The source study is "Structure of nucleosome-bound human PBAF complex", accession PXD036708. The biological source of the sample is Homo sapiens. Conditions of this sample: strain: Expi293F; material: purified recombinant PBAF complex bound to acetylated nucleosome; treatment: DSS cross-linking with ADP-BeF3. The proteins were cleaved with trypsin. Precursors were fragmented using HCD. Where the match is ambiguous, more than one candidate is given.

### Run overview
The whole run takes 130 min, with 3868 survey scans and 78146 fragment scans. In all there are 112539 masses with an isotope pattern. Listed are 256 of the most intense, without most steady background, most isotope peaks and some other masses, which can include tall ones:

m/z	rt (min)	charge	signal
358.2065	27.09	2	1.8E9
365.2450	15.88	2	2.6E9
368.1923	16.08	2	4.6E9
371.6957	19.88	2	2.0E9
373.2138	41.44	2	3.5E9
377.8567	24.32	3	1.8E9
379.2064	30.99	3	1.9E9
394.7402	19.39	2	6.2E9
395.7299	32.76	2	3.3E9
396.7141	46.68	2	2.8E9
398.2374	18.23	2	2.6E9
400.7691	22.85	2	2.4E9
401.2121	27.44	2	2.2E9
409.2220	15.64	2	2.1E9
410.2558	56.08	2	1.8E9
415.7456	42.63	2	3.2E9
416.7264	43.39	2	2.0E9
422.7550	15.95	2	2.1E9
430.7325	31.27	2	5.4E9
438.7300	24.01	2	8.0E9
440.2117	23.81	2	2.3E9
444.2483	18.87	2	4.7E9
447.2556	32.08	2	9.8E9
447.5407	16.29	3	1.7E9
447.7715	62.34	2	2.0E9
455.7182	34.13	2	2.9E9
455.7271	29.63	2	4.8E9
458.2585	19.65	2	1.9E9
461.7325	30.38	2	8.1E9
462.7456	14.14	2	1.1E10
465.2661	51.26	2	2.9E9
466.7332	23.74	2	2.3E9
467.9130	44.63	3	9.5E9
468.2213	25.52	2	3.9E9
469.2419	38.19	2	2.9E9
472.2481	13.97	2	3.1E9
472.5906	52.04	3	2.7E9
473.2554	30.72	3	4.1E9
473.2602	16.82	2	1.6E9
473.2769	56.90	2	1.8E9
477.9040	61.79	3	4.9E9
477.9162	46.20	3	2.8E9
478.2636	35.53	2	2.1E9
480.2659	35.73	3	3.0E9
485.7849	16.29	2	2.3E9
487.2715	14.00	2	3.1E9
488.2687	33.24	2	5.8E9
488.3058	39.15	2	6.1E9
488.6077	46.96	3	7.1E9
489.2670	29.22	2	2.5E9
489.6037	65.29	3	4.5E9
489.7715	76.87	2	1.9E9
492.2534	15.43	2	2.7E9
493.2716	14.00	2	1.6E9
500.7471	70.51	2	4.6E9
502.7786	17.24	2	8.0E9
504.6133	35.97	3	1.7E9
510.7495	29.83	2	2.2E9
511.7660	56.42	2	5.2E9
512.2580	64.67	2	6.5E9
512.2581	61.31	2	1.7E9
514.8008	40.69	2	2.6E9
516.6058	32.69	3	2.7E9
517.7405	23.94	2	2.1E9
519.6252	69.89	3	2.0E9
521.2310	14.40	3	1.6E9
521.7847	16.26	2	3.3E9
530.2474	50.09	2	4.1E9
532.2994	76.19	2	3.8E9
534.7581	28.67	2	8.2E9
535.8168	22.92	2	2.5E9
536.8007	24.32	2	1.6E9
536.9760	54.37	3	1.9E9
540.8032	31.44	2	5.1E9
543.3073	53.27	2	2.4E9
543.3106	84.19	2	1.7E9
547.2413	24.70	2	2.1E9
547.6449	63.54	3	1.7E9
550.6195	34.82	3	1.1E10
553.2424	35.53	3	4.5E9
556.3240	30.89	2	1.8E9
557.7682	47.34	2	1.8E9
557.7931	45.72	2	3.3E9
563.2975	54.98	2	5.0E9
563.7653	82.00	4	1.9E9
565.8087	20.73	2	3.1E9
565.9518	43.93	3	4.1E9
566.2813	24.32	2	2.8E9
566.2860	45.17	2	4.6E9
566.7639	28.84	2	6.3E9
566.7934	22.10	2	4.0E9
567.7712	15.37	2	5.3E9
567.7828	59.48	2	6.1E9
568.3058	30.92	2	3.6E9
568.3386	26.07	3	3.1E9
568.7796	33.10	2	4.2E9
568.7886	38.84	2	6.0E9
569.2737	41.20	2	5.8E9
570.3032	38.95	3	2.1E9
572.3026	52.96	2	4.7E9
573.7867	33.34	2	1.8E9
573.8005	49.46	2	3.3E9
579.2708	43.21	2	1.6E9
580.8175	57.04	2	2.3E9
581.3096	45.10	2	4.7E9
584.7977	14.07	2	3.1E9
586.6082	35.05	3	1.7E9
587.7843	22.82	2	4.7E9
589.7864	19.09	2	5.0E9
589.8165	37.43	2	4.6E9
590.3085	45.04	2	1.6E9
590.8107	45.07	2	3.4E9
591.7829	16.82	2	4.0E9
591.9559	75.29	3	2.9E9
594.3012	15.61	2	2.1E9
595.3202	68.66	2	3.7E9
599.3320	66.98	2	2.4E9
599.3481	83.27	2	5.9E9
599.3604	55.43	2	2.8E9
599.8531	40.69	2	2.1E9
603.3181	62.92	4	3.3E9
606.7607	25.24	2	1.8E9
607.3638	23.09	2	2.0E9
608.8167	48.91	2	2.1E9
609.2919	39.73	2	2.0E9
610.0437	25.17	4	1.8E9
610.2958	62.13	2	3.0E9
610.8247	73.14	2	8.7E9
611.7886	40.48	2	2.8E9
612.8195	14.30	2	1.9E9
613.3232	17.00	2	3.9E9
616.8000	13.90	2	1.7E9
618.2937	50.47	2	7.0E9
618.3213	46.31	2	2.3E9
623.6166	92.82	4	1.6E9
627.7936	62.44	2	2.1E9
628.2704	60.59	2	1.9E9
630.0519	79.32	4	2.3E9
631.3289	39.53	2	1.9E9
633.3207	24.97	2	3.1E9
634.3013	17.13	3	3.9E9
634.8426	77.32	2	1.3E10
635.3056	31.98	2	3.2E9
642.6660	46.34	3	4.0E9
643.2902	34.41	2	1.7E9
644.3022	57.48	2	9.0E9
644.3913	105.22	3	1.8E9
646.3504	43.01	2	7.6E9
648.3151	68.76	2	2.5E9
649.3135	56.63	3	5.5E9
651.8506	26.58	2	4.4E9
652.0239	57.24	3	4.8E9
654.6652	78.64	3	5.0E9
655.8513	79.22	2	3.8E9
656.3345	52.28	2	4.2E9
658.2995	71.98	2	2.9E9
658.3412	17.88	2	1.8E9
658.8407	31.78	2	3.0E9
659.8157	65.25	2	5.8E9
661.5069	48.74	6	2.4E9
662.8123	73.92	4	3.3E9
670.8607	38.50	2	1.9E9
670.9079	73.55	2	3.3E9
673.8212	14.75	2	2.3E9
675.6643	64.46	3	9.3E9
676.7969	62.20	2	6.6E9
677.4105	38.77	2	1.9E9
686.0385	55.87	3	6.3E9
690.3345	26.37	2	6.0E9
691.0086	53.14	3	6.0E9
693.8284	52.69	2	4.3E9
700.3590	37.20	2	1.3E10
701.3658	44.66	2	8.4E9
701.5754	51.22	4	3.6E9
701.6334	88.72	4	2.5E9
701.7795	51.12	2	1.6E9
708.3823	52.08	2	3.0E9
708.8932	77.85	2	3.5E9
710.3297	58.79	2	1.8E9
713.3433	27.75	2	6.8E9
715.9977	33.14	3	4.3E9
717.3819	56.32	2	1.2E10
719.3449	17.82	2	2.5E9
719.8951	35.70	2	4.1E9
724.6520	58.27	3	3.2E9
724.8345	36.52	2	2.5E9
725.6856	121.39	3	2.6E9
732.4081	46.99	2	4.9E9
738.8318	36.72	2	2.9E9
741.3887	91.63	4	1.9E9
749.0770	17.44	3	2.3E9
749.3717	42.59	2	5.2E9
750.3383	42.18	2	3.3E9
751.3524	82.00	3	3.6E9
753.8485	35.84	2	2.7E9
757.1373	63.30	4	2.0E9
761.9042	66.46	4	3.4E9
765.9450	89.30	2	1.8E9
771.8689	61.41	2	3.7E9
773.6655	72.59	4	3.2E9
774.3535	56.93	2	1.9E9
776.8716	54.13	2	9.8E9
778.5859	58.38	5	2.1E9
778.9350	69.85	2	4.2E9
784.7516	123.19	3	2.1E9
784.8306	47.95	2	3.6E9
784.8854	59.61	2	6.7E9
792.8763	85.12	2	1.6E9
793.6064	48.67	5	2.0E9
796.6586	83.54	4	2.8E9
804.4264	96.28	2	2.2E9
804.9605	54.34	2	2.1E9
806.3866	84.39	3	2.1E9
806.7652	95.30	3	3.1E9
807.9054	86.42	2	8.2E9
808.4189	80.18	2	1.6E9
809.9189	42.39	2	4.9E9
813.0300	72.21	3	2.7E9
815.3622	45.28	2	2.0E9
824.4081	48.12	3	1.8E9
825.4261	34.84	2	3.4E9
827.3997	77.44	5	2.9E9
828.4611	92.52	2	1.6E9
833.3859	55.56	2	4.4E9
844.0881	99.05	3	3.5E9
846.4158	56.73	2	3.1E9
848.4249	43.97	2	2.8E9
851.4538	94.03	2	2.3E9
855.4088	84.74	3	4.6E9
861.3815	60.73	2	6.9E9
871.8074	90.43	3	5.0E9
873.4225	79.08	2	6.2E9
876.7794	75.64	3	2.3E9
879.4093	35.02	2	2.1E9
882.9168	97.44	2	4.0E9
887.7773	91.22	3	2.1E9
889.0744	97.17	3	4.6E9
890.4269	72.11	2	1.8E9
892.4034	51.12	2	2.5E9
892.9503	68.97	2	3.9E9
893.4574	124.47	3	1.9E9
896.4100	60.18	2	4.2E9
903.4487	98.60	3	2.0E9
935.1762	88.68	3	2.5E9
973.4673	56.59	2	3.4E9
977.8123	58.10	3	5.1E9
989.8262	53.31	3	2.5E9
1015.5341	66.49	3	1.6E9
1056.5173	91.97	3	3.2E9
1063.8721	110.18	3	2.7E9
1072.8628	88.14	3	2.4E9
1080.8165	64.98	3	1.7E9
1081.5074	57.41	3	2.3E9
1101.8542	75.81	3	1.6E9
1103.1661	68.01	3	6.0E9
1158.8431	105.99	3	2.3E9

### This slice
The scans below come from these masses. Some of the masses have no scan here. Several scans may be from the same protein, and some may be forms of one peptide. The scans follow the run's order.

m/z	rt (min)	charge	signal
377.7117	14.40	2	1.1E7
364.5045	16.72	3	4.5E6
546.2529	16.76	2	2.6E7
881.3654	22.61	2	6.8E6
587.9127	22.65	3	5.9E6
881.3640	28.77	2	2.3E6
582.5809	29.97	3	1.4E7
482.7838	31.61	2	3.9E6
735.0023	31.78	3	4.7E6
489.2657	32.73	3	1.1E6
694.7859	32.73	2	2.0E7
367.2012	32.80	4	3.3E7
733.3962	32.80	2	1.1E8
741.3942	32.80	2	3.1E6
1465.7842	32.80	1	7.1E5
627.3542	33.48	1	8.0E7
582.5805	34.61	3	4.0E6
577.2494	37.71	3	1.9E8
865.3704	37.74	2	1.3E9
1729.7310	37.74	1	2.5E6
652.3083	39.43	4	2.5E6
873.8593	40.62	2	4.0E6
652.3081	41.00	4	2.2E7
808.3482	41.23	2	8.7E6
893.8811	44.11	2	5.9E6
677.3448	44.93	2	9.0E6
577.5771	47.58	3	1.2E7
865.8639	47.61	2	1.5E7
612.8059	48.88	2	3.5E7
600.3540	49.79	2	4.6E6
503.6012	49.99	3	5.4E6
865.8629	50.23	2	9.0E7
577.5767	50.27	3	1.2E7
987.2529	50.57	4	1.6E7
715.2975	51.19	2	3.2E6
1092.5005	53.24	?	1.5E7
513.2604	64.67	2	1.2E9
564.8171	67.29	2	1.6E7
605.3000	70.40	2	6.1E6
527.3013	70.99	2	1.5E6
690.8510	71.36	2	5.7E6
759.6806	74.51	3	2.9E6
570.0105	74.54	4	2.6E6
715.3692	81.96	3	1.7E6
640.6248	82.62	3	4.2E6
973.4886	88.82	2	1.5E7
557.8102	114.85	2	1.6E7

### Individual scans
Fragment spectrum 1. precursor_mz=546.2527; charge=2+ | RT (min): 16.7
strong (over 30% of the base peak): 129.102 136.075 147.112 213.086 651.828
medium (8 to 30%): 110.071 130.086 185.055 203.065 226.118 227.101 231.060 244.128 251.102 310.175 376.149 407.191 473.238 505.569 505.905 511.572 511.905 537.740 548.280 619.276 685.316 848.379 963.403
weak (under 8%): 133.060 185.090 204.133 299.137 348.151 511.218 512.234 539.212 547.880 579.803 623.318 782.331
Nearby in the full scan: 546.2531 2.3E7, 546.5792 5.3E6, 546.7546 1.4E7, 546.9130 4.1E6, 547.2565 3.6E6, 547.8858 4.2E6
Match: KDYPDYYK - confident
Marked peaks: 129.102: y(1)-H2O, 130.086: y(1)-NH3, 136.075: imm. Y, 147.112: y(1), 185.090: int(PD-CO), 213.086: int(PD), 226.118: b(2)-H2O, 227.101: b(2)-NH3, 244.128: b(2), 310.175: y(2), 376.149: int(DYP), 407.191: b(3), 473.238: y(3), 537.740: precursor-NH3 2+, 539.212: int(YPDY), 619.276: b(5), 685.316: y(5), 782.331: b(6), 848.379: y(6), 963.403: y(7)

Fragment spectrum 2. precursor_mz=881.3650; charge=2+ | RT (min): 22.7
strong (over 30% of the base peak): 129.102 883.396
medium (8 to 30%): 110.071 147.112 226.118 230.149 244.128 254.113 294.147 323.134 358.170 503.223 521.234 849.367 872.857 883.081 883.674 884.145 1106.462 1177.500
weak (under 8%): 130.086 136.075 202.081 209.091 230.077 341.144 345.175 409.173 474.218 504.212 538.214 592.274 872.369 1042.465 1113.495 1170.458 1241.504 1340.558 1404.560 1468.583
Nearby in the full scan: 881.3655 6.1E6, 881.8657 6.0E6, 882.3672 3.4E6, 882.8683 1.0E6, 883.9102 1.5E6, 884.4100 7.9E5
Match: NDKYAGEEGM(+15.99)IEDM(+15.99)K - confident
Marked peaks: 129.102: y(1)-H2O, 130.086: y(1)-NH3, 136.075: imm. Y, 147.112: y(1), 202.081: a(2), 230.077: b(2), 230.149: y(2)-CH4SO, 294.147: y(2), 341.144: b(3)-NH3, 345.175: y(3)-CH4SO, 358.170: b(3), 409.173: y(3), 474.218: y(4)-CH4SO, 503.223: b(4)-H2O, 504.212: b(4)-NH3, 521.234: b(4), 538.214: y(4), 592.274: b(5), 849.367: precursor-CH4SO 2+, 872.369: precursor-H2O 2+, 872.857: precursor-NH3 2+, 1106.462: y(10)-CH4SO, 1170.458: y(10), 1177.500: y(11)-CH4SO, 1241.504: y(11), 1340.558: y(12)-CH4SO, 1404.560: y(12), 1468.583: b(13)

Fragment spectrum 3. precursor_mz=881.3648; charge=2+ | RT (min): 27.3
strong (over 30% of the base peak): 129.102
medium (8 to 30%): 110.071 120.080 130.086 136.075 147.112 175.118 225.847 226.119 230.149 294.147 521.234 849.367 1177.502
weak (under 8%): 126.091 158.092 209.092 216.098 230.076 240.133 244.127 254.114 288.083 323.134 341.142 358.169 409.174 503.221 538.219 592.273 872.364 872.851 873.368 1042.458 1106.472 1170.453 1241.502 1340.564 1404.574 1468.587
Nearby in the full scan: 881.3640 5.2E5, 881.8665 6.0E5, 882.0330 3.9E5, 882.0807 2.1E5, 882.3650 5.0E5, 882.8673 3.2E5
Same precursor as scan 2, but 5 min later. Recurring here: that scan's b(13), y(1), y(2), y(3), y(4), y(10), y(11) and y(12).
Match: NDKYAGEEGM(+15.99)IEDM(+15.99)K - confident
Marked peaks: 129.102: y(1)-H2O, 130.086: y(1)-NH3, 136.075: imm. Y, 147.112: y(1), 230.076: b(2), 230.149: y(2)-CH4SO, 294.147: y(2), 341.142: b(3)-NH3, 358.169: b(3), 409.174: y(3), 503.221: b(4)-H2O, 521.234: b(4), 538.219: y(4), 592.273: b(5), 849.367: precursor-CH4SO 2+, 872.364: precursor-H2O 2+, 872.851: precursor-NH3 2+, 1106.472: y(10)-CH4SO, 1170.453: y(10), 1177.502: y(11)-CH4SO, 1241.502: y(11), 1340.564: y(12)-CH4SO, 1404.574: y(12), 1468.587: b(13)

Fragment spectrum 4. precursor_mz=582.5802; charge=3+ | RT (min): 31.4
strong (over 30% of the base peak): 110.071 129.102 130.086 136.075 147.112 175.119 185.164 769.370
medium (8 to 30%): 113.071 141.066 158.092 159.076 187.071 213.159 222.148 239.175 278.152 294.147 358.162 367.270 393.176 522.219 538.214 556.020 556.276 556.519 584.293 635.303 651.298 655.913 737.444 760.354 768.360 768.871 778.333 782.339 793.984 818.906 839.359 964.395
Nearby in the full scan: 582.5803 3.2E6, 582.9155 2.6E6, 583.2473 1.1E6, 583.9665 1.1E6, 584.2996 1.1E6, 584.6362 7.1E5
Against scan 3, this peptide measures about 16.00 Da lighter. The peaks in common include scan 3's y(1). Moved by the same mass: scan 3's y(2) to 278.152, y(3) to 393.176, y(4) to 522.219.
Match: NDKYAGEEGM(+15.99)IEDMK - probable; else NDKYAGEEGMIEDM(+15.99)K - unlikely
The doubt is over which residue is modified.
Marked peaks, assuming the first: 129.102: y(1)-H2O, 130.086: y(1)-NH3, 136.075: imm. Y, 147.112: y(1), 278.152: y(2), 358.162: int(IED), 393.176: y(3), 522.219: y(4), 635.303: y(5), 778.333: b(7), 782.339: y(6), 839.359: y(7), 964.395: b(9)

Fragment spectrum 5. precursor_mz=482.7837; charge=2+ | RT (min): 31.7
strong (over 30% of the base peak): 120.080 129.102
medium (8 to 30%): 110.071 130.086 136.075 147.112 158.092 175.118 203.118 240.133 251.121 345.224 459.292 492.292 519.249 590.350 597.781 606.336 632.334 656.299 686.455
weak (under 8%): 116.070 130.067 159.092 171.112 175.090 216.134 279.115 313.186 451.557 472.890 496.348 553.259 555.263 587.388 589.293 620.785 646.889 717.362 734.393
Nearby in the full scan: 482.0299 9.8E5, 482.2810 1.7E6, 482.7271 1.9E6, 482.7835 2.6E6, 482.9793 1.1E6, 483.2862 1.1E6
Match: FMVKPSKK - likely
Marked peaks: 120.080: imm. F, 129.102: y(1)-H2O, 130.086: y(1)-NH3, 147.112: y(1), 251.121: a(2), 279.115: b(2), 313.186: int(KPS), 459.292: y(4), 587.388: y(5), 686.455: y(6)

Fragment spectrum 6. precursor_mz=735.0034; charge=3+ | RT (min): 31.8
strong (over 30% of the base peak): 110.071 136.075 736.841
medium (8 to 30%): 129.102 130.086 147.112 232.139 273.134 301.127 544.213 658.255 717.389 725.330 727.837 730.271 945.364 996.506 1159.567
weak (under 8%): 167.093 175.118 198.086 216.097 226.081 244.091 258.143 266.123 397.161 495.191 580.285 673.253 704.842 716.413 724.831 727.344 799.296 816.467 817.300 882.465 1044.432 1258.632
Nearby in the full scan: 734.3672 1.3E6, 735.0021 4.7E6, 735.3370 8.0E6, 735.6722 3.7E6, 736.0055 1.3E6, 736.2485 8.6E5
Match: HYNEEGSQVYNDAH(+57.02)ILEK - possible; else HYNEEGSQVYND(+57.02)AHILEK - unlikely
The doubt is over which residue is modified.
Marked peaks, assuming the first: 110.071: imm. H, 129.102: y(1)-H2O, 130.086: y(1)-NH3, 136.075: imm. Y, 147.112: y(1), 198.086: int(SQ-H2O), 216.097: int(SQ), 226.081: int(NE-H2O), 244.091: int(NE), 258.143: y(2)-H2O, 266.123: int(AH(+57.02)), 273.134: a(2), 301.127: b(2), 397.161: b(3)-H2O, 495.191: int(NDAH(+57.02)), 544.213: b(4), 580.285: y(9) 2+, 673.253: b(5), 730.271: b(6), 799.296: b(7)-H2O, 817.300: b(7), 882.465: y(7), 945.364: b(8), 996.506: y(8), 1044.432: b(9), 1159.567: y(9), 1258.632: y(10)

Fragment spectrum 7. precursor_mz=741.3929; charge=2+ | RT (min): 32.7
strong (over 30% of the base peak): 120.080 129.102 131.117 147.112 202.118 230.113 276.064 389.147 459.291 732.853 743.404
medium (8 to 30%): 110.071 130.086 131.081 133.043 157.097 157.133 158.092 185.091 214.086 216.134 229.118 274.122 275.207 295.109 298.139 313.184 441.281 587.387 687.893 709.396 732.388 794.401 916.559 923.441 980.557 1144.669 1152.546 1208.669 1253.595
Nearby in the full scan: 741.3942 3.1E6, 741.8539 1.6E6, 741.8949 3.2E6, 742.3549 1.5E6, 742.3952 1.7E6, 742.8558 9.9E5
Match: LC(+57.02)DLFM(+15.99)VKPSKK - confident
Marked peaks: 120.080: imm. F, 129.102: y(1)-H2O, 130.086: y(1)-NH3, 133.043: imm. C(cam), 147.112: y(1), 274.122: b(2), 275.207: y(2), 313.184: int(KPS), 389.147: b(3), 441.281: y(4)-H2O, 459.291: y(4), 587.387: y(5), 709.396: precursor-CH4SO 2+, 732.388: precursor-H2O 2+, 916.559: y(8)-CH4SO, 980.557: y(8), 1144.669: y(10)-CH4SO, 1208.669: y(10)

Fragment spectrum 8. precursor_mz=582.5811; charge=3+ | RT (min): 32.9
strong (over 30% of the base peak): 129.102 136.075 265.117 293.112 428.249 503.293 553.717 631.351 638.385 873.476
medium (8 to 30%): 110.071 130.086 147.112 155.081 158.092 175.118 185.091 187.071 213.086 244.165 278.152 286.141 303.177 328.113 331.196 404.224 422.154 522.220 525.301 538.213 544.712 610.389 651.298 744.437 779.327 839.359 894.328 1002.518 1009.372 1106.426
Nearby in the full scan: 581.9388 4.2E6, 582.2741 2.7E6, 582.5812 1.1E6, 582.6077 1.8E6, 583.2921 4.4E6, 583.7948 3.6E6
Same precursor as scan 4, but 2 min later. The peaks in common include that scan's y(1), y(2), y(4) and y(7).
Match: NDKYAGEEGM(+15.99)IEDMK - likely; else NDKYAGEEGMIEDM(+15.99)K - unlikely
The doubt is over which residue is modified.
Marked peaks, assuming the first: 129.102: y(1)-H2O, 130.086: y(1)-NH3, 136.075: imm. Y, 147.112: y(1), 278.152: y(2), 522.220: y(4), 839.359: y(7)
Probably mixed in: YEELQVTAGR, charge 2, m/z 583.29; its peaks: 175.118: y(1), 293.112: b(2), 303.177: y(3), 404.224: y(4), 422.154: b(3), 503.293: y(5), 631.351: y(6), 744.437: y(7), 873.476: y(8), 1002.518: y(9)

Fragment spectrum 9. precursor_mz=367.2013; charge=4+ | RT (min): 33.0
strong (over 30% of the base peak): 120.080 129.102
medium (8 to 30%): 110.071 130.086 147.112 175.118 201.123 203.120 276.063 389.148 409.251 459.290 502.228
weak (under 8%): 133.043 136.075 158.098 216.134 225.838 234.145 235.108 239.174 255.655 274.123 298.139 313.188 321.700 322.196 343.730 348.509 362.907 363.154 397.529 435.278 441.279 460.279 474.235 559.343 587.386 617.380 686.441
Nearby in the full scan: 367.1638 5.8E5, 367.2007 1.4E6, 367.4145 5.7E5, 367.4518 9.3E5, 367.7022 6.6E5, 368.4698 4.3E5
Compared with scan 7, the neutral mass is about 16.00 Da lighter. The peaks in common include that scan's b(2), b(3), y(1), y(4) and y(5).
Match: LC(+57.02)DLFMVKPSKK - confident
Marked peaks: 120.080: imm. F, 129.102: y(1)-H2O, 130.086: y(1)-NH3, 133.043: imm. C(cam), 147.112: y(1), 216.134: int(SK), 274.123: b(2), 276.063: int(C(+57.02)D), 313.188: int(KPS), 322.196: y(8) 3+, 343.730: y(6) 2+, 389.148: b(3), 409.251: y(7) 2+, 441.279: y(4)-H2O, 459.290: y(4), 474.235: a(4), 502.228: b(4), 587.386: y(5)

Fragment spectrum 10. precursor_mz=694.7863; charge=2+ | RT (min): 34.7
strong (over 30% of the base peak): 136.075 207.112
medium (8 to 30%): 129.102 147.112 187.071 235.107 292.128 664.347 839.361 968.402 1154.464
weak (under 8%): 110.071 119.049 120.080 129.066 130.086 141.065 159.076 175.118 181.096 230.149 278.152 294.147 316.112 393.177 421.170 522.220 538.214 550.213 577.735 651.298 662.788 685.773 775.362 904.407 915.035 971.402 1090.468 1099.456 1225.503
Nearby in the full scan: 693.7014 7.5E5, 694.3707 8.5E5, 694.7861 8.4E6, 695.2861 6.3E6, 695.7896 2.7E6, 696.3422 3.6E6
Against scan 4, this peptide measures about 357.16 Da lighter. The peaks in common include scan 4's y(1), y(2), y(3), y(4) and y(7). Shifted by that mass: scan 4's b(7) to 421.170 (b(4) here).
Match: YAGEEGM(+15.99)IEDMK - likely; else YAGEEGMIEDM(+15.99)K - unlikely
The doubt is over which residue is modified.
Marked peaks, assuming the first: 129.066: int(AG), 129.102: y(1)-H2O, 130.086: y(1)-NH3, 136.075: imm. Y, 147.112: y(1), 159.076: int(GE-CO), 187.071: int(GE), 207.112: a(2), 235.107: b(2), 278.152: y(2), 292.128: b(3), 316.112: int(GEE), 393.177: y(3), 421.170: b(4), 522.220: y(4), 550.213: b(5), 577.735: y(10) 2+, 662.788: precursor-CH4SO 2+, 775.362: y(7)-CH4SO, 839.361: y(7), 904.407: y(8)-CH4SO, 968.402: y(8), 1090.468: y(10)-CH4SO, 1154.464: y(10), 1225.503: y(11)

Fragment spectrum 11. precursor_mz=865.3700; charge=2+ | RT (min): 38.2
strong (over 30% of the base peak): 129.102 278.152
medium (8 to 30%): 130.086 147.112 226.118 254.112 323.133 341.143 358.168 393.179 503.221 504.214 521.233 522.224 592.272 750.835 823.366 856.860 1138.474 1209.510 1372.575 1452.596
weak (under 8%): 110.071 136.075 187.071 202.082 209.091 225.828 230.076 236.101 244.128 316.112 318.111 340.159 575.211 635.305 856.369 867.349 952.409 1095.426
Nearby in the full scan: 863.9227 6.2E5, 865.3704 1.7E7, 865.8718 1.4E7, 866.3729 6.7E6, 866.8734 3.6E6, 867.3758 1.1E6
Against scan 4, the neutral mass is about 15.99 Da lighter. Recurring here: scan 4's y(1), y(2), y(3), y(4) and y(5). Moved by the same mass: that scan's y(7) to 823.366.
Match: NDKYAGEEGMIEDMK - confident
Marked peaks: 129.102: y(1)-H2O, 130.086: y(1)-NH3, 136.075: imm. Y, 147.112: y(1), 187.071: int(GE), 202.082: a(2), 230.076: b(2), 244.128: int(DK), 278.152: y(2), 316.112: int(GEE), 318.111: int(EGM), 340.159: b(3)-H2O, 341.143: b(3)-NH3, 358.168: b(3), 393.179: y(3), 503.221: b(4)-H2O, 504.214: y(4)-H2O, 521.233: b(4), 522.224: y(4), 592.272: b(5), 635.305: y(5), 750.835: y(13) 2+, 823.366: y(7), 856.369: precursor-H2O 2+, 856.860: precursor-NH3 2+, 952.409: y(8), 1138.474: y(10), 1209.510: y(11), 1372.575: y(12), 1452.596: b(13)

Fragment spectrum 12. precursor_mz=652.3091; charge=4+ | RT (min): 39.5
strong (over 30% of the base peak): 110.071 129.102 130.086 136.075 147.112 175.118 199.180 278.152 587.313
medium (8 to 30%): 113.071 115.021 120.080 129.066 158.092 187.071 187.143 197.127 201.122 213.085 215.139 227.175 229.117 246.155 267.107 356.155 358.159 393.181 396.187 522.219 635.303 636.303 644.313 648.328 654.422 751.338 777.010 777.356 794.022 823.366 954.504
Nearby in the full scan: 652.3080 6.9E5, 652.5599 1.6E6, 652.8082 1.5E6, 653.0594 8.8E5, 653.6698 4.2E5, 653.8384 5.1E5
Match: IIEHNIRN(+0.98)DKYAGEEGMIEDMK - possible; else IIEHN(+0.98)IRNDKYAGEEGMIEDMK - unlikely; else IIEHNIRNDKYAGEEGMIEDMK via the M+1 peak - unlikely
Marked peaks, assuming the first: 110.071: imm. H, 129.066: int(AG), 129.102: y(1)-H2O, 130.086: y(1)-NH3, 136.075: imm. Y, 147.112: y(1), 187.071: int(GE), 199.180: a(2), 227.175: b(2), 267.107: int(EH), 278.152: y(2), 358.159: int(IED), 393.181: y(3), 522.219: y(4), 635.303: y(5), 794.022: y(20) 3+, 823.366: y(7)

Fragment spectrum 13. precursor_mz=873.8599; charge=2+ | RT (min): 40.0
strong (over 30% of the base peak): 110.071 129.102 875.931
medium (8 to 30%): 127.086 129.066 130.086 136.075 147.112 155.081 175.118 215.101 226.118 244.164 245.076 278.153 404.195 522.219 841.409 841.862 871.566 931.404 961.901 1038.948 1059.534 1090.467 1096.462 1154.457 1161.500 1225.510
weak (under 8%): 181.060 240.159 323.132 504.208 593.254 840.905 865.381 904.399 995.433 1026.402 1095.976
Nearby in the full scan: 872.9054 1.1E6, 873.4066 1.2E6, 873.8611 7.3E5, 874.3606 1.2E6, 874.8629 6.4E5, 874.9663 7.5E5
Match: N(+0.98)DKYAGEEGM(+15.99)IEDMK - likely; else N(+0.98)DKYAGEEGMIEDM(+15.99)K - unlikely
The doubt is over which residue is modified.
Marked peaks, assuming the first: 129.102: y(1)-H2O, 130.086: y(1)-NH3, 136.075: imm. Y, 147.112: y(1), 278.153: y(2), 504.208: b(4)-H2O, 522.219: b(4), 593.254: b(5), 841.862: precursor-CH4SO 2+, 1090.467: y(10)-CH4SO, 1154.457: y(10), 1161.500: y(11)-CH4SO, 1225.510: b(11)

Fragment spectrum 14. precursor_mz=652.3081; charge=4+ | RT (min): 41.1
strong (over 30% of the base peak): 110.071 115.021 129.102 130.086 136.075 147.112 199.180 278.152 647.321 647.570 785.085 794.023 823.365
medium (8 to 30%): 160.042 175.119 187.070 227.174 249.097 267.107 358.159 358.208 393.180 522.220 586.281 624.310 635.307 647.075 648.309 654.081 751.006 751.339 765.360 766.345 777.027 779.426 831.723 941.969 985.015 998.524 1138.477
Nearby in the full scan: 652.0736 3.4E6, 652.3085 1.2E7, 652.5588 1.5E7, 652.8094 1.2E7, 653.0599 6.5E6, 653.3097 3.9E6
Match: IIEHNIRN(+0.98)DKYAGEEGMIEDMK - possible; else IIEHN(+0.98)IRNDKYAGEEGMIEDMK - possible
The doubt is over which residue is modified.
Marked peaks, assuming the first: 110.071: imm. H, 129.102: y(1)-H2O, 130.086: y(1)-NH3, 136.075: imm. Y, 147.112: y(1), 187.070: int(GE), 199.180: a(2), 227.174: b(2), 249.097: int(EH-H2O), 267.107: int(EH), 278.152: y(2), 358.159: int(IED), 393.180: y(3), 522.220: y(4), 635.307: y(5), 751.006: y(19) 3+, 751.339: y(19) 3+ M+1, 766.345: y(6), 777.027: b(20) 3+, 794.023: y(20) 3+, 823.365: y(7), 831.723: y(21) 3+, 1138.477: y(10)

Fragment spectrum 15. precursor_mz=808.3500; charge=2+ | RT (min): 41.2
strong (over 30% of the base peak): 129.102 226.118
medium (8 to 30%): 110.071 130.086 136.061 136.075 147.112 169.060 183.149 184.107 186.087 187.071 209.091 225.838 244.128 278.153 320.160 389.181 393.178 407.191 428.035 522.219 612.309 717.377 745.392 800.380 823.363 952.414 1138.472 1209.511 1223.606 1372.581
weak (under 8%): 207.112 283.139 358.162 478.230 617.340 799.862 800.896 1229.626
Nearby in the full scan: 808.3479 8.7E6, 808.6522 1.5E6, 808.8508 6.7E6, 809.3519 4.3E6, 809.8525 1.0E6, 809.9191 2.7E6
Against scan 11, this peptide measures about 114.04 Da lighter. Shared peaks include that scan's y(2), y(3), y(4), y(7), y(8), y(10), y(11) and y(12). Shifted by that mass: scan 11's b(3) to 244.128 (b(2) here), b(4) to 407.191 (b(3) here), b(5) to 478.230 (b(4) here).
Match: DKYAGEEGMIEDMK - confident
Marked peaks: 129.102: y(1)-H2O, 130.086: y(1)-NH3, 136.075: imm. Y, 147.112: y(1), 169.060: int(GE-H2O), 187.071: int(GE), 226.118: b(2)-H2O, 244.128: b(2), 278.153: y(2), 358.162: int(IED), 389.181: b(3)-H2O, 393.178: y(3), 407.191: b(3), 478.230: b(4), 522.219: y(4), 823.363: y(7), 952.414: y(8), 1138.472: y(10), 1209.511: y(11), 1372.581: y(12)

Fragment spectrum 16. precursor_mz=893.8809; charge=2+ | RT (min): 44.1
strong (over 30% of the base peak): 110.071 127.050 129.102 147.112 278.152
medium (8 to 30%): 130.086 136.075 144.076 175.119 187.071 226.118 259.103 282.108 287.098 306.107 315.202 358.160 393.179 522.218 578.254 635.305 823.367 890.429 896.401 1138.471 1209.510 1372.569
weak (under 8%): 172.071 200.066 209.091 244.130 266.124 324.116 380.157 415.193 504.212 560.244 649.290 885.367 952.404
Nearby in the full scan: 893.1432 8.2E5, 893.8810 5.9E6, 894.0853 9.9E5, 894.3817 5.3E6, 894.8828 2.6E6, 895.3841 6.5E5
Against scan 11, this peptide measures about 57.02 Da heavier. Shared peaks include that scan's y(3), y(4), y(5), y(7), y(8), y(10), y(11) and y(12). Moved by the same mass: that scan's b(2) to 287.098, b(3) to 415.193, b(4) to 578.254, b(5) to 649.290.
Match: (+57.02)-NDKYAGEEGMIEDMK - probable
Marked peaks: 129.102: y(1)-H2O, 130.086: y(1)-NH3, 136.075: imm. Y, 144.076: a(1), 147.112: y(1), 172.071: b(1), 187.071: int(GE), 244.130: int(DK), 259.103: a(2), 278.152: y(2), 287.098: b(2), 358.160: int(IED), 393.179: y(3), 415.193: b(3), 504.212: y(4)-H2O, 522.218: y(4), 560.244: b(4)-H2O, 578.254: b(4), 635.305: y(5), 649.290: b(5), 823.367: y(7), 885.367: precursor-NH3 2+, 952.404: y(8), 1138.471: y(10), 1209.510: y(11), 1372.569: y(12)

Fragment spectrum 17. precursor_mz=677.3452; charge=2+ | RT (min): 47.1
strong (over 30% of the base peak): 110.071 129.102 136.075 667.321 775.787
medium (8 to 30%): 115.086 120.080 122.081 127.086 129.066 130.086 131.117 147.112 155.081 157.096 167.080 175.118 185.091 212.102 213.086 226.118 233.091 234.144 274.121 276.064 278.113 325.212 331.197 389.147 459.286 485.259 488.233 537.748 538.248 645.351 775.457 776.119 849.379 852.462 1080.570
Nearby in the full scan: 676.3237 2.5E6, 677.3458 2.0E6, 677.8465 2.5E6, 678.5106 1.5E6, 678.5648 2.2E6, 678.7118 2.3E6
Relative to scan 7, this peptide measures about 128.10 Da lighter. Shared peaks include that scan's b(2), b(3) and y(1). Shifted by that mass: scan 7's y(4) to 331.197 (y(3) here), y(5) to 459.286 (y(4) here), y(8) to 852.462 (y(7) here), y(10) to 1080.570 (y(9) here).
Match: LC(+57.02)DLFM(+15.99)VKPSK - confident
Marked peaks: 120.080: imm. F, 129.102: y(1)-H2O, 130.086: y(1)-NH3, 147.112: y(1), 234.144: y(2), 274.121: b(2), 331.197: y(3), 389.147: b(3), 459.286: y(4), 645.351: precursor-CH4SO 2+, 852.462: y(7), 1080.570: y(9)

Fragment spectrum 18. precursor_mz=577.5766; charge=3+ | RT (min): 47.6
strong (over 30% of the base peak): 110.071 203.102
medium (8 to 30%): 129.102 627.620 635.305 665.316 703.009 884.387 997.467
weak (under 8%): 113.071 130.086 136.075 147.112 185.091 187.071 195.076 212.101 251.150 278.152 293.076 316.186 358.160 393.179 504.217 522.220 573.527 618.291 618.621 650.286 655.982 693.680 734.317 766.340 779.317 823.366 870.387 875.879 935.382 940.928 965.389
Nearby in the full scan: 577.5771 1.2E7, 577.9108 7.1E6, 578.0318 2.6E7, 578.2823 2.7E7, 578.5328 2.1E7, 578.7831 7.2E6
Against scan 11, this peptide measures about 0.98 Da heavier. The peaks in common include scan 11's y(1), y(2), y(3), y(5) and y(7). Moved by the same mass: that scan's b(4) to 522.220.
Match: N(+0.98)DKYAGEEGMIEDMK - probable
Marked peaks: 129.102: y(1)-H2O, 130.086: y(1)-NH3, 136.075: imm. Y, 147.112: y(1), 278.152: y(2), 358.160: int(IED), 393.179: y(3), 522.220: b(4), 635.305: y(5), 766.340: y(6), 779.317: b(7), 823.366: y(7), 935.382: y(8)-NH3, 965.389: b(9)

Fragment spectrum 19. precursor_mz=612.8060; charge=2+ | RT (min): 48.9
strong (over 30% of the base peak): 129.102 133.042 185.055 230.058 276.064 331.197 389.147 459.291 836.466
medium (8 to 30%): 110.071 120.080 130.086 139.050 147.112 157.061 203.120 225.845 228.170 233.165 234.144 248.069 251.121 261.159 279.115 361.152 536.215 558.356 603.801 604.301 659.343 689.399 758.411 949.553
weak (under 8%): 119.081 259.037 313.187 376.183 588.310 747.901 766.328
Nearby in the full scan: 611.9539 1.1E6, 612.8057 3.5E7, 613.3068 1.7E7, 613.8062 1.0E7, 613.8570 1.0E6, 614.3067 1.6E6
Relative to scan 17, the neutral mass is about 129.08 Da lighter. Recurring here: that scan's y(1), y(2), y(3) and y(4).
Match: C(+57.02)DLFMVKPSK - confident
Marked peaks: 120.080: imm. F, 129.102: y(1)-H2O, 130.086: y(1)-NH3, 133.042: a(1), 147.112: y(1), 228.170: int(VK), 233.165: int(LF-CO), 234.144: y(2), 248.069: a(2), 251.121: int(FM-CO), 261.159: int(LF), 276.064: b(2), 279.115: int(FM), 313.187: y(3)-H2O, 331.197: y(3), 361.152: a(3), 376.183: int(DLF), 389.147: b(3), 459.291: y(4), 536.215: b(4), 558.356: y(5), 603.801: precursor-H2O 2+, 604.301: precursor-H2O 2+ M+1, 689.399: y(6), 766.328: b(6), 836.466: y(7), 949.553: y(8)

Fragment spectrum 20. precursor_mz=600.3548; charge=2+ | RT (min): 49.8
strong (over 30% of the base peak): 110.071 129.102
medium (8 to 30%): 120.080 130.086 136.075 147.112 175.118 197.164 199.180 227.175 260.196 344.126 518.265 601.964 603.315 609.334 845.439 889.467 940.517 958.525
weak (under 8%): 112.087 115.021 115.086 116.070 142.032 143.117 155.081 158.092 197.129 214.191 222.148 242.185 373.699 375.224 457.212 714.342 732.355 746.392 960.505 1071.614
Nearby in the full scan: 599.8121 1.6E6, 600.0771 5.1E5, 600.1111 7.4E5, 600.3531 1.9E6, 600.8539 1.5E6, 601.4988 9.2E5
Match: KIILEPMDLK - confident
Marked peaks: 129.102: y(1)-H2O, 130.086: y(1)-NH3, 147.112: y(1), 214.191: a(2), 242.185: b(2), 260.196: y(2), 344.126: int(PMD), 375.224: y(3), 457.212: int(PMDL), 603.315: y(5), 714.342: y(6)-H2O, 732.355: y(6), 845.439: y(7), 940.517: b(8), 958.525: y(8), 1071.614: y(9)

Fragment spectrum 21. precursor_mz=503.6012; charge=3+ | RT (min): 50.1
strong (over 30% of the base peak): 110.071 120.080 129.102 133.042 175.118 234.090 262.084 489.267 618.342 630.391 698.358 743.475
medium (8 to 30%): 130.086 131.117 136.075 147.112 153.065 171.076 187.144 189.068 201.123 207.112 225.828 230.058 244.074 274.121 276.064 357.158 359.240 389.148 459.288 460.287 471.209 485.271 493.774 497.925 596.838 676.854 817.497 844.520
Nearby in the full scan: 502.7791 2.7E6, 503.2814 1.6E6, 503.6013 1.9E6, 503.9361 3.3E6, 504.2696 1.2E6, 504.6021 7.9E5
Compared with scan 9, the neutral mass is about 43.01 Da heavier. The peaks in common include that scan's b(2), b(3), y(1) and y(4). Shifted by that mass: that scan's y(5) to 630.391.
Match: LC(+57.02)DLFMVK(+43.01)PSKK - likely; else LC(+57.02)DLFMVKPSK(+43.01)K - unlikely
The doubt is over which residue is modified.
Marked peaks, assuming the first: 120.080: imm. F, 129.102: y(1)-H2O, 130.086: y(1)-NH3, 133.042: imm. C(cam), 147.112: y(1), 274.121: b(2), 389.148: b(3), 459.288: y(4), 497.925: precursor-NH3 3+, 618.342: y(10) 2+, 630.391: y(5), 698.358: y(11) 2+

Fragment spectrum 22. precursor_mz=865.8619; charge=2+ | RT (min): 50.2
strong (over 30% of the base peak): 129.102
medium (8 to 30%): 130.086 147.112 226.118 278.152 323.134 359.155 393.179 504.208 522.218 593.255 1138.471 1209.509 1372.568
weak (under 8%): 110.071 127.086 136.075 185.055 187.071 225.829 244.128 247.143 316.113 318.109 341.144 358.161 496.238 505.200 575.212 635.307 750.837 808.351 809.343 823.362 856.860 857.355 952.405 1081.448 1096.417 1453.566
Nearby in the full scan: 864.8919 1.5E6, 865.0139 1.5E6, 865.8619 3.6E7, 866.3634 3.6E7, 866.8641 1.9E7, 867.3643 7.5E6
The same neutral mass as scan 18, in a different charge state, but 3 min later. Shared peaks include scan 18's b(4), y(1), y(2), y(3), y(5) and y(7).
Match: N(+0.98)DKYAGEEGMIEDMK - confident
Marked peaks: 129.102: y(1)-H2O, 130.086: y(1)-NH3, 136.075: imm. Y, 147.112: y(1), 187.071: int(GE), 244.128: int(DK), 278.152: y(2), 316.113: int(GEE), 318.109: int(EGM), 341.144: b(3)-H2O, 358.161: int(IED), 359.155: b(3), 393.179: y(3), 504.208: b(4)-H2O, 522.218: b(4), 593.255: b(5), 635.307: y(5), 750.837: y(13) 2+, 808.351: y(14) 2+, 823.362: y(7), 856.860: precursor-H2O 2+, 857.355: precursor-NH3 2+, 952.405: y(8), 1081.448: y(9), 1096.417: b(10), 1138.471: y(10), 1209.509: b(11), 1372.568: y(12), 1453.566: b(13)

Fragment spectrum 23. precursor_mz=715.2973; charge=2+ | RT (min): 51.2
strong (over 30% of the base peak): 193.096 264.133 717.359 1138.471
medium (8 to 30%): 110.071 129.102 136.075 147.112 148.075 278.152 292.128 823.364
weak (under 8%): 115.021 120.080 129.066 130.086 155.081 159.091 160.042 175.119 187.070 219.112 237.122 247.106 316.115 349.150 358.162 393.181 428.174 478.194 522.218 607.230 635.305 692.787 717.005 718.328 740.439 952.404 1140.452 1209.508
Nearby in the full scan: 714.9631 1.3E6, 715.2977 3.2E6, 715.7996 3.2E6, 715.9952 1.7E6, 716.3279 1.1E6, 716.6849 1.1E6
Relative to scan 15, the neutral mass is about 186.11 Da lighter. Shared peaks include that scan's y(1), y(2), y(3), y(4), y(7), y(8), y(10) and y(11). Shifted by that mass: that scan's b(4) to 292.128 (b(2) here).
Match: (+57.02)-YAGEEGMIEDMK - probable
Marked peaks: 129.066: int(AG), 129.102: y(1)-H2O, 130.086: y(1)-NH3, 136.075: imm. Y, 147.112: y(1), 187.070: int(GE), 193.096: a(1), 264.133: a(2), 278.152: y(2), 292.128: b(2), 316.115: int(GEE), 349.150: b(3), 358.162: int(IED), 393.181: y(3), 478.194: b(4), 522.218: y(4), 607.230: b(5), 635.305: y(5), 823.364: y(7), 952.404: y(8), 1138.471: y(10), 1209.508: y(11)

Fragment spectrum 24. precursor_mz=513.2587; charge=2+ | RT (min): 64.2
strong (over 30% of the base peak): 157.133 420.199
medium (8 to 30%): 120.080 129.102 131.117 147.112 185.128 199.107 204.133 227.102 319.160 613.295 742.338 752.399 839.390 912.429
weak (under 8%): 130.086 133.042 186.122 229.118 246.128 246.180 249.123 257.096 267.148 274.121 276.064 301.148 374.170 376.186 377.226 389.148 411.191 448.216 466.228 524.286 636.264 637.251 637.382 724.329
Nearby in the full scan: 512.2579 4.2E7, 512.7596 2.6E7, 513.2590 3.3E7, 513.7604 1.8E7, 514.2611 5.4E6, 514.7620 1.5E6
Relative to scan 9, the neutral mass is about 440.27 Da lighter. Shared peaks include that scan's b(2), b(3) and y(1).
Match: LC(+57.02)DLFMVK - confident
Marked peaks: 120.080: imm. F, 129.102: y(1)-H2O, 130.086: y(1)-NH3, 133.042: imm. C(cam), 147.112: y(1), 246.128: a(2), 246.180: y(2), 274.121: b(2), 389.148: b(3), 524.286: y(4), 752.399: y(6), 912.429: y(7)

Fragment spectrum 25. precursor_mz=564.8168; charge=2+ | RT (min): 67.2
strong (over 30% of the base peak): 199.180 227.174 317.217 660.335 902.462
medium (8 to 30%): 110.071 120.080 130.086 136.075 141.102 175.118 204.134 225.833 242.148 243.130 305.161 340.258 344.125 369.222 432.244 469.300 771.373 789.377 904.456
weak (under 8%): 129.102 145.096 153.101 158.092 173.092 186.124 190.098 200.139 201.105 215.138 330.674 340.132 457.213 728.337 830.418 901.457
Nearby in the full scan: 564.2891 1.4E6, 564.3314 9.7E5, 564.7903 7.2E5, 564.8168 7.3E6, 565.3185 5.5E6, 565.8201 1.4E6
Match: unassigned

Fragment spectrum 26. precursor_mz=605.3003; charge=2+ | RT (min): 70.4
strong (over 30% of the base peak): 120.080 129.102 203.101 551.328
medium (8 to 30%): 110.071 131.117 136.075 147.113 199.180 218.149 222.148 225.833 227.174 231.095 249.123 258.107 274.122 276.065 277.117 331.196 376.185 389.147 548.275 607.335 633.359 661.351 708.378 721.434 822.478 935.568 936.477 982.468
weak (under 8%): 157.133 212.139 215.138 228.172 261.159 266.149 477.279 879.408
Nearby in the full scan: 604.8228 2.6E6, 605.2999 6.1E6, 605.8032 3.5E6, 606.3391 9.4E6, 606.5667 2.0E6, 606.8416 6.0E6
Compared with scan 24, the neutral mass is about 184.08 Da heavier. Recurring here: scan 24's b(2) and b(3). Shifted by that mass: scan 24's y(1) to 331.196 (y(3) here), y(4) to 708.378 (y(6) here), y(6) to 936.477 (y(8) here).
Match: LC(+57.02)DLFMVKPS - confident
Marked peaks: 120.080: imm. F, 203.101: y(2), 274.122: b(2), 331.196: y(3), 376.185: int(DLF), 389.147: b(3), 708.378: y(6), 879.408: b(7), 936.477: y(8)

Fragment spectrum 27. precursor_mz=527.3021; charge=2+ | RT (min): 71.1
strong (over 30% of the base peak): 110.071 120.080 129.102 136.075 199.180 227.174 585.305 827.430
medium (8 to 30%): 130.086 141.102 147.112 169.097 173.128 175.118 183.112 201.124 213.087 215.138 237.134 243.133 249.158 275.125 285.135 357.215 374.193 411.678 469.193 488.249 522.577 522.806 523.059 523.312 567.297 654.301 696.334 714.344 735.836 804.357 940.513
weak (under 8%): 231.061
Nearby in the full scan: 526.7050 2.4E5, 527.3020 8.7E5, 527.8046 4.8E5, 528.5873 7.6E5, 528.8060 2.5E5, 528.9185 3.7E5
Match: IILEPMD(-18.01)LK - probable
Marked peaks: 129.102: y(1)-H2O, 130.086: y(1)-NH3, 147.112: y(1), 199.180: a(2), 227.174: b(2), 357.215: y(3), 488.249: y(4), 567.297: y(5)-H2O, 585.305: y(5), 696.334: y(6)-H2O, 714.344: y(6), 827.430: y(7), 940.513: y(8)

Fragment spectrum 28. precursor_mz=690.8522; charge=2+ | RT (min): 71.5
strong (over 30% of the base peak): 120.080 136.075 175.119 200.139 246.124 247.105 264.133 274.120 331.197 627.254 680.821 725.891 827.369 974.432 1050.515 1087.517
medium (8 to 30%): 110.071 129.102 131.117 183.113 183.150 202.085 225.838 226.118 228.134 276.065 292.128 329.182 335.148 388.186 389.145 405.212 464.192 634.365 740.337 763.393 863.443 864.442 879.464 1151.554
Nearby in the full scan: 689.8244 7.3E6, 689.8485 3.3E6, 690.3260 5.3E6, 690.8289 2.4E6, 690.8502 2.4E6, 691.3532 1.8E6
Match: LC(+57.02)DLFMVK(+43.01)PSK - unlikely
Marked peaks: 120.080: imm. F, 129.102: y(1)-H2O, 246.124: a(2), 274.120: b(2), 331.197: y(3), 389.145: b(3), 879.464: y(7), 1050.515: b(8)

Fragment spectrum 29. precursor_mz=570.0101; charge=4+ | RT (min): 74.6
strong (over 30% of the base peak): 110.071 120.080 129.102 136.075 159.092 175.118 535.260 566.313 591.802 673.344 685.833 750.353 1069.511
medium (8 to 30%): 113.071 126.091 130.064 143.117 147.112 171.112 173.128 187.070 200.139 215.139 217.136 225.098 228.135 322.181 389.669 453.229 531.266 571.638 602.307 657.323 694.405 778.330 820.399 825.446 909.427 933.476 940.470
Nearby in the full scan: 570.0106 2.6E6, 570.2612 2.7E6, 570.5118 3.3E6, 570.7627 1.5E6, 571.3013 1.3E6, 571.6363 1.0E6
Against scan 11, this peptide measures about 547.29 Da heavier. Shifted by that mass: scan 11's y(1) to 694.405 (y(5) here), y(2) to 825.446 (y(6) here), y(3) to 940.470 (y(7) here), y(4) to 1069.511 (y(8) here).
Match: NDKYAGEEGMIEDMKLMFR - confident
Marked peaks: 120.080: imm. F, 136.075: imm. Y, 175.118: y(1), 187.070: int(GE), 389.669: b(7) 2+, 453.229: y(3), 535.260: y(8) 2+, 566.313: y(4), 591.802: y(9) 2+, 657.323: y(10) 2+, 685.833: y(11) 2+, 694.405: y(5), 750.353: y(12) 2+, 778.330: b(7), 825.446: y(6), 940.470: y(7), 1069.511: y(8)
Probably mixed in: SHYVLYGLVAAMQPR, charge 3, m/z 568.96; its peaks: 225.098: b(2), 531.266: y(4), 602.307: y(5), 673.344: y(6), 820.399: b(7), 933.476: b(8)

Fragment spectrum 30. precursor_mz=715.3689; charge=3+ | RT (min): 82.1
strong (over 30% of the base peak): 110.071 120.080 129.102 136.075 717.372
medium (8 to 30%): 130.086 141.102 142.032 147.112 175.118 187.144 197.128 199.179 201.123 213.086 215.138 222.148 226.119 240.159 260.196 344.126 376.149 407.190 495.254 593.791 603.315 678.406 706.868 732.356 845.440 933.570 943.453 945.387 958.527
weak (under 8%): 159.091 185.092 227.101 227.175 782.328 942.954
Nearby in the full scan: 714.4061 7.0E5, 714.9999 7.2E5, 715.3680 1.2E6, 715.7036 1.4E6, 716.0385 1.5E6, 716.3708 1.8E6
Against scan 20, the neutral mass is about 944.39 Da heavier. The peaks in common include that scan's y(1), y(2), y(5), y(6), y(7) and y(8).
Match: KDYPDYYKIILEPMDLK - confident
Marked peaks: 129.102: y(1)-H2O, 130.086: y(1)-NH3, 136.075: imm. Y, 147.112: y(1), 226.119: b(2)-H2O, 227.101: b(2)-NH3, 260.196: y(2), 344.126: int(PMD), 376.149: int(DYP), 407.190: b(3), 593.791: b(9) 2+, 603.315: y(5), 706.868: b(11) 2+, 732.356: y(6), 782.328: b(6), 845.440: y(7), 942.954: b(15) 2+, 943.453: b(15) 2+ M+1, 945.387: b(7), 958.527: y(8)

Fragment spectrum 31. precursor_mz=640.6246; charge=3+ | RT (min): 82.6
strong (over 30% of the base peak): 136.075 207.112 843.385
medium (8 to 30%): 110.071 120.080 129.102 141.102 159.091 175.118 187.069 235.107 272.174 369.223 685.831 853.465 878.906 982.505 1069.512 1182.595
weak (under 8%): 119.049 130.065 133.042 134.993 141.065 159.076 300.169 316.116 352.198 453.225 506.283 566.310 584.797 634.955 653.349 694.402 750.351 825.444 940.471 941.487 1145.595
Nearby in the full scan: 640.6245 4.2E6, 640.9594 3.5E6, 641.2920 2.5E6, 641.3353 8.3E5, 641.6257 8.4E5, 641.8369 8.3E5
Relative to scan 29, the neutral mass is about 357.16 Da lighter. Recurring here: that scan's y(3), y(4), y(5), y(6), y(7), y(8), y(11) 2+ and y(12) 2+.
Match: YAGEEGMIEDMKLMFR - confident
Marked peaks: 120.080: imm. F, 136.075: imm. Y, 159.076: int(GE-CO), 175.118: y(1), 187.069: int(GE), 207.112: a(2), 235.107: b(2), 453.225: y(3), 566.310: y(4), 634.955: precursor-NH3 3+, 685.831: y(11) 2+, 694.402: y(5), 750.351: y(12) 2+, 825.444: y(6), 843.385: y(14) 2+, 878.906: y(15) 2+, 940.471: y(7), 1069.512: y(8), 1182.595: y(9)

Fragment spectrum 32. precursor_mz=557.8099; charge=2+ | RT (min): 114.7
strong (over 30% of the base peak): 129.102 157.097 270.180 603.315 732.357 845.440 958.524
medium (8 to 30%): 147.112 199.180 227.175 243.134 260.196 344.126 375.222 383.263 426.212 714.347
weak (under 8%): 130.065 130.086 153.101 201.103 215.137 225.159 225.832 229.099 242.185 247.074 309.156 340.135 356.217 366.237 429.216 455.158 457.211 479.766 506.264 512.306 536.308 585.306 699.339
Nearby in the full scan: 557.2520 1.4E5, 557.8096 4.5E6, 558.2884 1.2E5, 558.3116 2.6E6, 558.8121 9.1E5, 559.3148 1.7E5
Against scan 20, the neutral mass is about 85.09 Da lighter. The peaks in common include that scan's y(1), y(2), y(3), y(5), y(6), y(7) and y(8). Shifted by that mass: that scan's b(2) to 157.097 (b(1) here).
Match: (+43.01)-IILEPMDLK - probable
Marked peaks: 129.102: a(1), 130.086: y(1)-NH3, 147.112: y(1), 157.097: b(1), 199.180: int(IL-CO), 201.103: int(PM-CO), 215.137: int(LE-CO), 227.175: int(IL), 229.099: int(PM), 242.185: a(2), 243.134: int(LE), 247.074: int(MD), 260.196: y(2), 270.180: b(2), 344.126: int(PMD), 356.217: int(ILE), 375.222: y(3), 383.263: b(3), 457.211: int(PMDL), 479.766: y(8) 2+, 506.264: y(4), 512.306: b(4), 585.306: y(5)-H2O, 603.315: y(5), 714.347: y(6)-H2O, 732.357: y(6), 845.440: y(7), 958.524: y(8)

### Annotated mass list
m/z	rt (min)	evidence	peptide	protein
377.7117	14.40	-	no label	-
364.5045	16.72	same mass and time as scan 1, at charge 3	KDYPDYYK	PBRM1
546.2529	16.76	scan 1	KDYPDYYK	PBRM1
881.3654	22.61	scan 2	NDKYAGEEGM(+15.99)IEDM(+15.99)K	PBRM1
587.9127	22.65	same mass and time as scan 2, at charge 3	NDKYAGEEGM(+15.99)IEDM(+15.99)K	PBRM1
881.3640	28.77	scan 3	NDKYAGEEGM(+15.99)IEDM(+15.99)K	PBRM1
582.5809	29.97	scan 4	NDKYAGEEGM(+15.99)IEDMK (site uncertain)	PBRM1
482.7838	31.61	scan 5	FMVKPSKK (uncertain)	PBRM1, if the peptide is right
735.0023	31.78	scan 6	HYNEEGSQVYNDAH(+57.02)ILEK (uncertain)	PBRM1, if the peptide is right
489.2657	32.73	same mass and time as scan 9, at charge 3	LC(+57.02)DLFMVKPSKK	PBRM1
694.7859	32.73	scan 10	YAGEEGM(+15.99)IEDMK (site uncertain)	PBRM1
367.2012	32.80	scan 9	LC(+57.02)DLFMVKPSKK	PBRM1
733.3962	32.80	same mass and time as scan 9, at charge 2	LC(+57.02)DLFMVKPSKK	PBRM1
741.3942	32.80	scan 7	LC(+57.02)DLFM(+15.99)VKPSKK	PBRM1
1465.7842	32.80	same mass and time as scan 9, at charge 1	LC(+57.02)DLFMVKPSKK	PBRM1
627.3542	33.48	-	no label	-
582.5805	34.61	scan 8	NDKYAGEEGM(+15.99)IEDMK (site uncertain)	PBRM1
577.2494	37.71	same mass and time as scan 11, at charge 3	NDKYAGEEGMIEDMK	PBRM1
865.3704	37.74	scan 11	NDKYAGEEGMIEDMK	PBRM1
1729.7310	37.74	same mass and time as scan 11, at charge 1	NDKYAGEEGMIEDMK	PBRM1
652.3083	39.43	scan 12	IIEHNIRN(+0.98)DKYAGEEGMIEDMK (only a guess)	PBRM1, if the peptide is right
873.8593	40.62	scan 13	N(+0.98)DKYAGEEGM(+15.99)IEDMK (site uncertain)	PBRM1
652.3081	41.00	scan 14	IIEHNIRN(+0.98)DKYAGEEGMIEDMK (site uncertain)	PBRM1
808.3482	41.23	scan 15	DKYAGEEGMIEDMK	PBRM1
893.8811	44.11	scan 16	(+57.02)-NDKYAGEEGMIEDMK	PBRM1
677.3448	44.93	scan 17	LC(+57.02)DLFM(+15.99)VKPSK	PBRM1
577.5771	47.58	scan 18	N(+0.98)DKYAGEEGMIEDMK	PBRM1
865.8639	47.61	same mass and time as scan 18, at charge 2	N(+0.98)DKYAGEEGMIEDMK	PBRM1
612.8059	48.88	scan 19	C(+57.02)DLFMVKPSK	PBRM1
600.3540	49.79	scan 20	KIILEPMDLK	PBRM1
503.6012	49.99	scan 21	LC(+57.02)DLFMVK(+43.01)PSKK (site uncertain)	PBRM1
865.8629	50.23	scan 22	N(+0.98)DKYAGEEGMIEDMK	PBRM1
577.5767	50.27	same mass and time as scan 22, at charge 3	N(+0.98)DKYAGEEGMIEDMK	PBRM1
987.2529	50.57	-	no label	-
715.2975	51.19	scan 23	(+57.02)-YAGEEGMIEDMK	PBRM1
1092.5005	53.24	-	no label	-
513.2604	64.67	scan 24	LC(+57.02)DLFMVK	PBRM1
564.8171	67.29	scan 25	no label	-
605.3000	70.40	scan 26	LC(+57.02)DLFMVKPS	PBRM1
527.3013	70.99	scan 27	IILEPMD(-18.01)LK	PBRM1
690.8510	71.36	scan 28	LC(+57.02)DLFMVK(+43.01)PSK (only a guess)	PBRM1, if the peptide is right
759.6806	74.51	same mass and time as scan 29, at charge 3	NDKYAGEEGMIEDMKLMFR	PBRM1
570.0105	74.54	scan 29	NDKYAGEEGMIEDMKLMFR	PBRM1
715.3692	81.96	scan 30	KDYPDYYKIILEPMDLK	PBRM1
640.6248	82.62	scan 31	YAGEEGMIEDMKLMFR	PBRM1
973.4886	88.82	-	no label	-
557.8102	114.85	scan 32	(+43.01)-IILEPMDLK	PBRM1

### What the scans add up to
- Scans 1, 2, 3, 4, 7, 8, 9, 10, 11, 13, 14, 15, 16, 17, 18, 19, 20, 21, 22, 23, 24, 26, 27, 29, 30, 31 and 32: 15 peptides of Protein polybromo-1 (PBRM1, Q86U86). These scans cover residues 542-595 of its 1689 residues. Scans 5, 6, 12 and 28 may belong here too.